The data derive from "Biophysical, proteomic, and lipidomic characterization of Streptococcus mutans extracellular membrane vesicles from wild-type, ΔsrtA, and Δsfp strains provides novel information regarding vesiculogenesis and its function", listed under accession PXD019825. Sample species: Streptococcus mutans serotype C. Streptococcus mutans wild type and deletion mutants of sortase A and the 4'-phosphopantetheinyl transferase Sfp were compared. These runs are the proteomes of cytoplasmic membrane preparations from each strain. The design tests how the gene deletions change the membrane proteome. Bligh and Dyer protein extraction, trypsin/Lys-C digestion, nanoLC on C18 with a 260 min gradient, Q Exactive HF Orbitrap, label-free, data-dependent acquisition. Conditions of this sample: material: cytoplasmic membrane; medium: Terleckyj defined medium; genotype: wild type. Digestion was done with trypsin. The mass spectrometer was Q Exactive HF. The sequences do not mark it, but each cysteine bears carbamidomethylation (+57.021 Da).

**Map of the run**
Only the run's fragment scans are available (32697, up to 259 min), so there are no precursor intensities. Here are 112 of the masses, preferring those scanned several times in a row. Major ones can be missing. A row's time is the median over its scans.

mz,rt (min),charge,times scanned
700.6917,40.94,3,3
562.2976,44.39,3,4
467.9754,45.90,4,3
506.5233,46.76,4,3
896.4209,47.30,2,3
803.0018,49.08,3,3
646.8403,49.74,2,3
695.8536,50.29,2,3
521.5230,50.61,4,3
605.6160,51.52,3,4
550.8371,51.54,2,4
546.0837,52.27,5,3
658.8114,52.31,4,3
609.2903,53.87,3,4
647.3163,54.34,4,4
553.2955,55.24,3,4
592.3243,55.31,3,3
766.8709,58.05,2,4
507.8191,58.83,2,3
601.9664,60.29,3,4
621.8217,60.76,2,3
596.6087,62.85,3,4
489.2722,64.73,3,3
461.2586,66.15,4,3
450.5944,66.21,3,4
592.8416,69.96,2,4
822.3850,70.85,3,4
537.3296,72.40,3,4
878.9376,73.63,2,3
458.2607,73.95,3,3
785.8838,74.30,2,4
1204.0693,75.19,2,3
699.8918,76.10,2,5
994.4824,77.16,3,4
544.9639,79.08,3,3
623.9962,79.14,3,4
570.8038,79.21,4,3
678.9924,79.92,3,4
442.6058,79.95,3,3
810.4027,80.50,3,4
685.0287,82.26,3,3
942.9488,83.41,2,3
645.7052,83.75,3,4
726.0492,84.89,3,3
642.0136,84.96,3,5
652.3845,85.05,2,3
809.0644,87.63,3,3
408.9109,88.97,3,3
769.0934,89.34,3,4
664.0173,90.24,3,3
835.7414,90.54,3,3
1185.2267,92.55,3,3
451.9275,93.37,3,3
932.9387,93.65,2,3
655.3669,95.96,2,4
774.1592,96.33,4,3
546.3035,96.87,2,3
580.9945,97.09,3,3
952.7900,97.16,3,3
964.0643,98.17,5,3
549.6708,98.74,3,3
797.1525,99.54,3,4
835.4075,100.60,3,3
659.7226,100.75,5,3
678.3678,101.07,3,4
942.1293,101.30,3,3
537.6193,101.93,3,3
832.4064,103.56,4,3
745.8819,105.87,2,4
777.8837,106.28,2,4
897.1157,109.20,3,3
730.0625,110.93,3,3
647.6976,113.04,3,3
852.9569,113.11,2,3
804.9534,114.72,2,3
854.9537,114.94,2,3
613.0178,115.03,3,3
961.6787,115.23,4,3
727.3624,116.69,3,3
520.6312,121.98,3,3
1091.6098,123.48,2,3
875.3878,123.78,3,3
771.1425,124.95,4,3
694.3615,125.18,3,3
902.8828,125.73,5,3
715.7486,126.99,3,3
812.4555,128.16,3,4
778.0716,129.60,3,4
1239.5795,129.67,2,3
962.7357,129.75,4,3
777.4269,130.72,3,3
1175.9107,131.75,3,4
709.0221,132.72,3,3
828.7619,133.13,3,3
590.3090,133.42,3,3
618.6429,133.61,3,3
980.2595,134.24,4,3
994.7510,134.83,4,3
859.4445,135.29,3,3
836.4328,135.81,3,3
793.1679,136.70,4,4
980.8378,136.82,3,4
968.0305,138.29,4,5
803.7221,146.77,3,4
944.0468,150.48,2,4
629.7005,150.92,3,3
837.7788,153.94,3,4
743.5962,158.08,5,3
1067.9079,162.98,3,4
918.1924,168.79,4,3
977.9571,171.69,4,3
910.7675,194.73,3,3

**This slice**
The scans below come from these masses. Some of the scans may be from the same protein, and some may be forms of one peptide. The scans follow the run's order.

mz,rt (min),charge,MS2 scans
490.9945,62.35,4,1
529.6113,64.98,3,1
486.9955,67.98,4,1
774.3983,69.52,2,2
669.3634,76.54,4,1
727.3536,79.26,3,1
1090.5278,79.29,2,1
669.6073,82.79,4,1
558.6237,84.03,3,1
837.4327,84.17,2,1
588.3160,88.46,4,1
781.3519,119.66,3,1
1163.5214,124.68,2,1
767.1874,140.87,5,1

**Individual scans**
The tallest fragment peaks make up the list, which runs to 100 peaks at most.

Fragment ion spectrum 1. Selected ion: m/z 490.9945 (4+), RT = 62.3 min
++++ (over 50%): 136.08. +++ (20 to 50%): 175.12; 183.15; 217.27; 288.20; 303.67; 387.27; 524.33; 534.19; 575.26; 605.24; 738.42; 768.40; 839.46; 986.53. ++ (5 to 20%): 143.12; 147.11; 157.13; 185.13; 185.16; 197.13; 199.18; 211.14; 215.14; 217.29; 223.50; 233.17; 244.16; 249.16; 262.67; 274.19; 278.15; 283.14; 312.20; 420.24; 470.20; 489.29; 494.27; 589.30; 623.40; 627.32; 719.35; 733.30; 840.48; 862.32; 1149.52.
Fragment assignments: y(1) +R (175.12), y(2) +V (274.19), y(3) +I (387.27), y(4) +H (524.33), y(4)++ (262.67), y(5) +V (623.40), y(5)++ (312.20), y(6) +D (738.42), y(7) +T (839.46), y(7)++ (420.24), y(8) +F (986.53), b(4) (534.19), b(5) +A (605.24), b(6) +Q (733.30), b(7) +E (862.32), b(4)-CH4SO (470.20)
Putative peptide: M(+15.99)RDDAQEIFTDVHIVR (prob. 0.99)
Source protein: Ribonuclease Z (rnz, Q8DT90)

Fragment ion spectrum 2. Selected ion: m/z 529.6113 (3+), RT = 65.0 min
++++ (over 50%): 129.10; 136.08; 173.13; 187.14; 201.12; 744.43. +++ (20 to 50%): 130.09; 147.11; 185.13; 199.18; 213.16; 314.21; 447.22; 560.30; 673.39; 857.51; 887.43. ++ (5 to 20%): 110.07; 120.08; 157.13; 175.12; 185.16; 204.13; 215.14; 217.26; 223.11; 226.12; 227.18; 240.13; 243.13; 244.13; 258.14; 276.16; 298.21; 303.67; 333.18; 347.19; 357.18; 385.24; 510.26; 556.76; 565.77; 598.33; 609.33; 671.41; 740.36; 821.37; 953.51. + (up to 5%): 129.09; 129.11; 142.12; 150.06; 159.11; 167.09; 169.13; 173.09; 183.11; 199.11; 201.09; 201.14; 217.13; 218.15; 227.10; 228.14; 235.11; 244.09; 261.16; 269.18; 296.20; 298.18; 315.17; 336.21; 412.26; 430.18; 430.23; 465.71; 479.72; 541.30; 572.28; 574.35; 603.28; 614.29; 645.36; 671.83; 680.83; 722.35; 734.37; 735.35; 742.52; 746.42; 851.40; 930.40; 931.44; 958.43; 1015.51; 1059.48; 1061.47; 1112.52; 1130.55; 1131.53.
Fragment assignments: y(1) +K (147.11), y(2) +E (276.16), y(3) +A (347.19), y(4) +Y (510.26), y(5) +V (609.33), y(6) +M (740.36), y(7) +F (887.43), y(9) +DK (1130.55), y(11)++ +ET (680.83), b(2) +IL (227.18), y(1)-H2O (129.10), y(1)-NH3 (130.09), y(2)-H2O (258.14), y(6)-H2O (722.35), y(11)-H2O++ (671.83), a(2) (199.18), imm. F (120.08), imm. Y (136.08)
Putative peptide: ILETDKFMVYAEK (prob. 0.99)
Source protein: Ribonuclease Z (rnz, Q8DT90)

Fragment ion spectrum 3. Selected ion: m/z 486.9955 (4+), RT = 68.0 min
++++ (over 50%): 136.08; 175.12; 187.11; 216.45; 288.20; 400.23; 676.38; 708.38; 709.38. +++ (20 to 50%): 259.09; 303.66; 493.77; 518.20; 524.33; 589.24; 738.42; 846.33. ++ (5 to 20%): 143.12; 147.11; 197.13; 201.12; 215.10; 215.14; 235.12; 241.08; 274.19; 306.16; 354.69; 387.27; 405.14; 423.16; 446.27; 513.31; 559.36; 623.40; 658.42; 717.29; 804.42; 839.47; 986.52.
Relative to scan 1, the neutral mass is about 16.00 Da lighter. The peaks in common include scan 1's y(1), y(2), y(3), y(4), y(5), y(6) and y(7). Shifted by that mass: scan 1's b(4) to 518.20, b(5) to 589.24, b(6) to 717.29, b(7) to 846.33.
Fragment assignments: y(1) +R (175.12), y(2) +V (274.19), y(3) +I (387.27), y(4) +H (524.33), y(5) +V (623.40), y(6) +D (738.42), y(7) +T (839.47), y(8)++ +F (493.77), b(4) (518.20), b(5) +A (589.24), b(6) +Q (717.29), b(7) +E (846.33)
Putative peptide: MRDDAQEIFTDVHIVR (prob. 0.99)
Source protein: Ribonuclease Z (rnz, Q8DT90)

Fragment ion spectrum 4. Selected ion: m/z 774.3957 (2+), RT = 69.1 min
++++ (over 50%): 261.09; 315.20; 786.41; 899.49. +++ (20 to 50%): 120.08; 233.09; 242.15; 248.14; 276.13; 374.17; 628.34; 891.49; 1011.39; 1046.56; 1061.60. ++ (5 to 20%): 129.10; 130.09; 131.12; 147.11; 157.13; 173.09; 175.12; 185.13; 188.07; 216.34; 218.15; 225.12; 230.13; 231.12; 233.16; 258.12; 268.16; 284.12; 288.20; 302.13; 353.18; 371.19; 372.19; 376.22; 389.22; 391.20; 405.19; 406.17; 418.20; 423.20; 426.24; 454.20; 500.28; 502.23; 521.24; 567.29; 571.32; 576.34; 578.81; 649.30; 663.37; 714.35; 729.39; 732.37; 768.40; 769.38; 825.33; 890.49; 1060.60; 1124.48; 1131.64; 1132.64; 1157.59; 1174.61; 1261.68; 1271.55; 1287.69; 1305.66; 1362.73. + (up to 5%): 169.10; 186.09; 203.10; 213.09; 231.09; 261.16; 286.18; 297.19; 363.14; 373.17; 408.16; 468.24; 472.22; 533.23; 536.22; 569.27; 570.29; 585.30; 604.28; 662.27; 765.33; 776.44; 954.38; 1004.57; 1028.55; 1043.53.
Fragment assignments: y(1) +K (147.11), y(2) +A (218.15), y(3) +P (315.20), y(5) +GQ (500.28), y(6) +A (571.32), y(7) +G (628.34), y(8) +T (729.39), y(9) +G (786.41), y(10) +L (899.49), y(11) +F (1046.56), y(12) +Q (1174.61), b(2) +ME (261.09), b(3) +I (374.17), b(4) +Q (502.23), b(5) +F (649.30), y(1)-H2O (129.10), y(1)-NH3 (130.09), y(3)-H2O (297.19), y(4)-NH3 (426.24), y(9)-H2O (768.40), y(9)-NH3 (769.38), y(11)-H2O (1028.55), y(12)-NH3 (1157.59), y(12)-H2O++ (578.81), a(2) (233.09), int PA (169.10), int GQ (186.09), int FL-CO (233.16), int IQ (242.15), int QF-CO (248.14), int FL (261.16), int QF (276.13), int EIQ-H2O (353.18), int EIQ (371.19), int IQF (389.22), imm. F (120.08)
Putative peptide: MEIQFLGTGAGQPAK (prob. 0.99)
Source protein: Ribonuclease Z (rnz, Q8DT90)
Apparently also in the isolation window: IATEAGINLSSLTQK [z=2] - b(2) (185.13), b(3) (286.18), y(3) (376.22), y(6) (663.37), y(7) (776.44), y(8) (890.49), y(10) (1060.60), y(11) (1131.64)

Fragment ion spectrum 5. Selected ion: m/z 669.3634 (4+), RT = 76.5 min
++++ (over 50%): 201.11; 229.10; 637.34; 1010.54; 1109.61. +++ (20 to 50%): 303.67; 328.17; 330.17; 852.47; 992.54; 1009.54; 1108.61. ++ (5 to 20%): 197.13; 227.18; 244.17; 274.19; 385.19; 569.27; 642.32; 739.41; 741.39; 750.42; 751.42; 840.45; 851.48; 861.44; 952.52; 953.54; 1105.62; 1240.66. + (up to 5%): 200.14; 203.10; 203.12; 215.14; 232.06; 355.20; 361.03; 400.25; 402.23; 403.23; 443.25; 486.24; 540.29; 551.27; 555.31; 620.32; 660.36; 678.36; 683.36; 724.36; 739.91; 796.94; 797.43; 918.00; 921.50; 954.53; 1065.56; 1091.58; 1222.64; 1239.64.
Fragment assignments: y(2) +PK (244.17), y(4) +SA (402.23), y(8) (921.50), y(9) +A (992.54), y(10) +I (1105.62), y(14)++ (739.41), y(16)++ +ED (861.44), y(17)++ +L (918.00), b(6) (642.32), b(7) +V (741.39), b(8) +V (840.45), b(9) +L (953.54), b(7)-NH3 (724.36), b(10)-NH3 (1065.56)
Putative peptide: VKNGQDVVLEDGTTIIAKDYISAPK (prob. 0.90)
Source protein: Ribonuclease Z (rnz, Q8DT90)

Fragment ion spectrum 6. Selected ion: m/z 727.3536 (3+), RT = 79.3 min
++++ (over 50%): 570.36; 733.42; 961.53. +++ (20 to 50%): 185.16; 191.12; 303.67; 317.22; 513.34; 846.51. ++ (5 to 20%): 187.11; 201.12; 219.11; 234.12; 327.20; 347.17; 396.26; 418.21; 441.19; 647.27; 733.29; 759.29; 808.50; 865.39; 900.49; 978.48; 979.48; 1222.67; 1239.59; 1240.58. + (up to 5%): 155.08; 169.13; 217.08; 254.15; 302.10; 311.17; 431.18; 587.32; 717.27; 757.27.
Fragment assignments: y(3) +GIK (317.22), y(5) +PV (513.34), y(6) +G (570.36), y(7) +Y (733.42), y(8) +I (846.51), y(9) +D (961.53), b(2) +AF (219.11), b(3) +Q (347.17), b(4) +A (418.21), b(6) +ND (647.27), b(7)-NH3 (759.29), a(2) (191.12), int GP (155.08), int TD (217.08), int GPV (254.15), int GPVG (311.17), int TDVD (431.18)
Putative peptide: AFQANDEQTDVDIYGPVGIK (prob. 0.99)
Source protein: Ribonuclease Z (rnz, Q8DT90)

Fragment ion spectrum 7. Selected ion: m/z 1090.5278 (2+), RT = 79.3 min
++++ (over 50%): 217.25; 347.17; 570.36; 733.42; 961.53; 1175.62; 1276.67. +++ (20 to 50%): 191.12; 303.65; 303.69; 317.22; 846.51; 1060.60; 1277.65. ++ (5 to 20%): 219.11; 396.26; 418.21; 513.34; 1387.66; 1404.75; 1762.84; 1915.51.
The same neutral mass as scan 6, in a different charge state and at about the same time. Recurring here: scan 6's b(3), b(4), y(3), y(5), y(6), y(7), y(8) and y(9).
Fragment assignments: y(3) +GIK (317.22), y(5) +PV (513.34), y(6) +G (570.36), y(7) +Y (733.42), y(8) +I (846.51), y(9) +D (961.53), y(10) +V (1060.60), y(11) +D (1175.62), y(12) +T (1276.67), y(13) +Q (1404.75), y(16) +NDE (1762.84), b(2) +AF (219.11), b(3) +Q (347.17), b(4) +A (418.21), a(2) (191.12)
Putative peptide: AFQANDEQTDVDIYGPVGIK (prob. 0.99)
Source protein: Ribonuclease Z (rnz, Q8DT90)

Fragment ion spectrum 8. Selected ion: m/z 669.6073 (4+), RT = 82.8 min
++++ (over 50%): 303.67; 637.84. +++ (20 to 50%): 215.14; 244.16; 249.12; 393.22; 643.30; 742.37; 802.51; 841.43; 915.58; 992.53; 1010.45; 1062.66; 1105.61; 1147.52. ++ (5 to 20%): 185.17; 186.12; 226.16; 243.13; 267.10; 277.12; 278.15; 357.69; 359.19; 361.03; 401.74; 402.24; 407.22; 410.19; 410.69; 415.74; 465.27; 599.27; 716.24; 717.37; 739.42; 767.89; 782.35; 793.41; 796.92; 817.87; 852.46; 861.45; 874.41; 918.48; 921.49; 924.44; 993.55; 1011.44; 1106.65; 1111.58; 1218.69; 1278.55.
Relative to scan 5, the neutral mass is about 0.98 Da heavier. Recurring here: that scan's y(2), y(4), y(8), y(9), y(10), y(14)++ and y(16)++. Shifted by that mass: that scan's b(6) to 643.30, b(7) to 742.37, b(8) to 841.43.
Fragment assignments: y(2) +PK (244.16), y(4) +SA (402.24), y(7) +DYI (793.41), y(8) +K (921.49), y(9) +A (992.53), y(10) +I (1105.61), y(11) +I (1218.69), y(14)++ +GTT (739.42), y(15)++ +D (796.92), y(16)++ +E (861.45), b(6) (643.30), b(7) +V (742.37), b(8) +V (841.43), y(2)-H2O (226.16), y(16)-H2O++ (852.46)
Putative peptide: VKN(+0.98)GQDVVLEDGTTIIAKDYISAPK (prob. 0.85); VKNGQ(+0.98)DVVLEDGTTIIAKDYISAPK (prob. 0.10)
These differ only in where the modification sits.
Source protein: Ribonuclease Z (rnz, Q8DT90)

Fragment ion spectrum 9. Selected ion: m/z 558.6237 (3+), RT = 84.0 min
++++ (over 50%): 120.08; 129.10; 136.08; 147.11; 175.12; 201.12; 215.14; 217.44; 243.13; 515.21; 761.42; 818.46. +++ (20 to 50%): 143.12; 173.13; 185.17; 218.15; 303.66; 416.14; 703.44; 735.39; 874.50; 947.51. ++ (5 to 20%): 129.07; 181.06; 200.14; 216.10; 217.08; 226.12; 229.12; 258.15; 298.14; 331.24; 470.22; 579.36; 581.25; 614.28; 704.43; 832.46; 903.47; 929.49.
Fragment assignments: y(1) +K (147.11), y(2) +A (218.15), y(3) +I (331.24), y(7) (703.44), y(8) +D (818.46), y(9) +E (947.51), b(4) (416.14), b(5) +V (515.21), b(6) +V (614.28), y(1)-H2O (129.10), y(2)-H2O (200.14), y(2)-NH3 (201.12), y(9)-H2O (929.49)
Putative peptide: N(+0.98)GQDVVLEDGTTIIAK (prob. 0.90); NGQ(+0.98)DVVLEDGTTIIAK (prob. 0.05)
These differ only in where the modification sits.
Source protein: Ribonuclease Z (rnz, Q8DT90)

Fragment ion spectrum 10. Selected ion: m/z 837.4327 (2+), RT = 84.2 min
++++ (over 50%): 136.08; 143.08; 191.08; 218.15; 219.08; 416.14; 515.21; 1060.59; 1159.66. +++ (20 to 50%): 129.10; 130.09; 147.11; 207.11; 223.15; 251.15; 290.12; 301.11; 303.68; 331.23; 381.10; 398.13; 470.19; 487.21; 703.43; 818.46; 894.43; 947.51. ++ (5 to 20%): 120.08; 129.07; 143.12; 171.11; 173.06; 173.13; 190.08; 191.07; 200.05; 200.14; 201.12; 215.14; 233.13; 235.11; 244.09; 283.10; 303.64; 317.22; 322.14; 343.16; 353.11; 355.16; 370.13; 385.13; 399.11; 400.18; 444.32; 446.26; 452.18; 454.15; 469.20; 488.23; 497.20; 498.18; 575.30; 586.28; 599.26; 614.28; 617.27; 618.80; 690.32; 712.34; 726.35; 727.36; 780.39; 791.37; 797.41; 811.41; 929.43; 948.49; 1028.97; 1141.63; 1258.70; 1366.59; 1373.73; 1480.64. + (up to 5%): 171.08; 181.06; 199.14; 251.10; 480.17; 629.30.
The same neutral mass as scan 9, in a different charge state and at about the same time. Recurring here: that scan's b(5), b(6), y(1), y(2), y(3), y(7), y(8) and y(9).
Fragment assignments: y(1) +K (147.11), y(2) +A (218.15), y(3) +I (331.23), y(4) +I (444.32), y(7) +GTT (703.43), y(8) +D (818.46), y(9) +E (947.51), y(10) +L (1060.59), y(11) +V (1159.66), b(2) +N(+0.98)G (173.06), b(3) +Q (301.11), b(4) +D (416.14), b(5) +V (515.21), b(6) +V (614.28), b(7) +L (727.36), y(1)-H2O (129.10), y(1)-NH3 (130.09), y(2)-H2O (200.14), y(2)-NH3 (201.12), y(11)-H2O (1141.63), b(3)-H2O (283.10), b(4)-H2O (398.13), b(4)-NH3 (399.11), b(5)-H2O (497.20), b(5)-NH3 (498.18), a(5) (487.21), a(6) (586.28), int VV (199.14), int TI (215.14), int QD (244.09), int QDV (343.16), int GQDV (400.18)
Putative peptide: N(+0.98)GQDVVLEDGTTIIAK (prob. 0.95)
Source protein: Ribonuclease Z (rnz, Q8DT90)

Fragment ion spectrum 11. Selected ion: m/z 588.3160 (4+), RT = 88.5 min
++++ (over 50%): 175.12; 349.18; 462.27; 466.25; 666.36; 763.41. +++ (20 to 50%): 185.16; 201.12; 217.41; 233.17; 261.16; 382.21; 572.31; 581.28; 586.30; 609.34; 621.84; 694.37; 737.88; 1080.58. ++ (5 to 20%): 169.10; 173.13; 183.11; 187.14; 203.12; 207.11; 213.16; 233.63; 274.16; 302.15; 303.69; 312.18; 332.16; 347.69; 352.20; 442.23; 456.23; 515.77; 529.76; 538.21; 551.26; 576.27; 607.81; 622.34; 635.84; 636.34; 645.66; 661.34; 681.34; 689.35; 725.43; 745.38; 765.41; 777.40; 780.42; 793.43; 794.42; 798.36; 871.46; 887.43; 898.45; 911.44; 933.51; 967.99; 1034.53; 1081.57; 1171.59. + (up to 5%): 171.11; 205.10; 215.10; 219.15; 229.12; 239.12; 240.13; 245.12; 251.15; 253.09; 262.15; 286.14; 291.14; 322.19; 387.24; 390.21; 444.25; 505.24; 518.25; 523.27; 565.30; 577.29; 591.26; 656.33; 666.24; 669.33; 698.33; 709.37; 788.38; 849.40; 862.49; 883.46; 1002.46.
Fragment assignments: y(1) +R (175.12), y(2) +S (262.15), y(3) +S (349.18), y(4) +L (462.27), y(5) +F (609.34), y(6) +G (666.36), y(7) +P (763.41), y(7)++ (382.21), y(9) +GL (933.51), y(10) +F (1080.58), b(2) +IF (261.16), b(6) (725.43), b(7) +H (862.49), b(9) +GD (1034.53), b(10) +H (1171.59), b(10)++ (586.30), b(11)++ +V (635.84), b(12)++ +F (709.37), b(13)++ +G (737.88), b(14)++ +L (794.42), b(16)++ +PG (871.46), y(2)-NH3 (245.12), y(3)-NH3 (332.16), y(4)-H2O (444.25), a(2) (233.17), int GL (171.11), int LS-CO (173.13), int LS-H2O (183.11), int LS (201.12), int FG (205.10), int TH (239.12), int HL (251.15), int DH (253.09), int PGF (302.15), int ITH (352.20), b(11)++ iso1 (636.34)
Putative peptide: IFITHLHGDHVFGLPGFLSSR (prob. 0.99)
Source protein: Ribonuclease Z (rnz, Q8DT90)

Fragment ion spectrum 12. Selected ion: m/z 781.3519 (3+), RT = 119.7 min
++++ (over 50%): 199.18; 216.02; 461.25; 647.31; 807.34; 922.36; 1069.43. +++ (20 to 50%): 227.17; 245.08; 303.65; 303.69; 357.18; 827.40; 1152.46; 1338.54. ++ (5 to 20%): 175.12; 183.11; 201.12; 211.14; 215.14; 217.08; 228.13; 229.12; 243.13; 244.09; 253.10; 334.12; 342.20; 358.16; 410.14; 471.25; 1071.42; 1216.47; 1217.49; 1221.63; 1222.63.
Fragment assignments: y(1) +R (175.12), y(4) +GTQ (461.25), y(6) +GE (647.31), y(7) +C (807.34), y(8) +D (922.36), y(9) +F (1069.43), y(10) +M(+15.99) (1216.47), b(2) +LL (227.17), b(3) +D (342.20), b(4) +E (471.25), b(7) +LNE (827.40), y(10)-CH4SO (1152.46), a(2) (199.18), int LD-CO (201.12), int EL-CO (215.14), int DE-CO (217.08), int LN (228.13), int LD (229.12), int EL (243.13), int NE (244.09), int DE (245.08), int ELN (357.18), int LDE (358.16), int M(+15.99)FD (410.14)
Putative peptide: LLDELNEIWM(+15.99)FDCGEGTQR (prob. 0.99)
Source protein: Ribonuclease Z (rnz, Q8DT90)

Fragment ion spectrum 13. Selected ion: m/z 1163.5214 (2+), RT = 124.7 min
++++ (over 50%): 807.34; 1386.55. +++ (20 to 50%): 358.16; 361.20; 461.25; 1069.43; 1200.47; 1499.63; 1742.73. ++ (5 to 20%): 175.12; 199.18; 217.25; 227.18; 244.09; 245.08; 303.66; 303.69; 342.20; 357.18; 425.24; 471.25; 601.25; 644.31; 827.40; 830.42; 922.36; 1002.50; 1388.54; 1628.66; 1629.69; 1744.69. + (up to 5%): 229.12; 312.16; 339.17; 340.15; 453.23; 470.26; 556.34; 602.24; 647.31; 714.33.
Relative to scan 12, the neutral mass is about 16.01 Da lighter. Shared peaks include scan 12's b(4), b(7), y(1), y(4), y(6), y(7), y(8) and y(9). Shifted by that mass: that scan's y(10) to 1200.47.
Fragment assignments: y(1) +R (175.12), y(4) +GTQ (461.25), y(6) +GE (647.31), y(7) +C (807.34), y(8) +D (922.36), y(9) +F (1069.43), y(10) +M (1200.47), y(11) +W (1386.55), y(12) +I (1499.63), y(13) +E (1628.66), y(14) +N (1742.73), b(2) +LL (227.18), b(3) +D (342.20), b(4) +E (471.25), b(7) +LNE (827.40), b(4)-H2O (453.23), a(2) (199.18), int NE (244.09), int DE (245.08), int ELN-H2O (339.17), int LDE-H2O (340.15), int ELN (357.18), int LDE (358.16), int LNEI (470.26)
Putative peptide: LLDELNEIWMFDCGEGTQR (prob. 0.90)
Source protein: Ribonuclease Z (rnz, Q8DT90)

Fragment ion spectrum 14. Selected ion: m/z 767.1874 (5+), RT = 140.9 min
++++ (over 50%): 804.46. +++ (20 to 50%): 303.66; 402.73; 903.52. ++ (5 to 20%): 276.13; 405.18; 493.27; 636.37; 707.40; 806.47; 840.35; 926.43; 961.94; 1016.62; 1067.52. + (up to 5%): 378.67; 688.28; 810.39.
Fragment assignments: nothing assigned
Putative peptide: unidentified

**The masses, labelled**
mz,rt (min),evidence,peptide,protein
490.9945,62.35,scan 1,M(+15.99)RDDAQEIFTDVHIVR,rnz
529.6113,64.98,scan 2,ILETDKFMVYAEK,rnz
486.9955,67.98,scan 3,MRDDAQEIFTDVHIVR,rnz
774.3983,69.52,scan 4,MEIQFLGTGAGQPAK,rnz
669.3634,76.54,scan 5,VKNGQDVVLEDGTTIIAKDYISAPK,rnz
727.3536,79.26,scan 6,AFQANDEQTDVDIYGPVGIK,rnz
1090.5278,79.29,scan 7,AFQANDEQTDVDIYGPVGIK,rnz
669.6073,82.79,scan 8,VKN(+0.98)GQDVVLEDGTTIIAKDYISAPK (site uncertain),rnz
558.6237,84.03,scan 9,N(+0.98)GQDVVLEDGTTIIAK (site uncertain),rnz
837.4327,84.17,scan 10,N(+0.98)GQDVVLEDGTTIIAK,rnz
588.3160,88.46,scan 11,IFITHLHGDHVFGLPGFLSSR,rnz
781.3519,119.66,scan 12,LLDELNEIWM(+15.99)FDCGEGTQR,rnz
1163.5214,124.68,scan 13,LLDELNEIWMFDCGEGTQR,rnz
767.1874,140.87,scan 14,unknown,-

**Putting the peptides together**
- Scans 1, 2, 3, 4, 5, 6, 7, 8, 9, 10, 11, 12 and 13: 8 peptides of Ribonuclease Z (rnz, Q8DT90). These scans cover residues 1-15, 26-44, 59-99, 130-142, 182-206 and 287-302 of its 309 residues.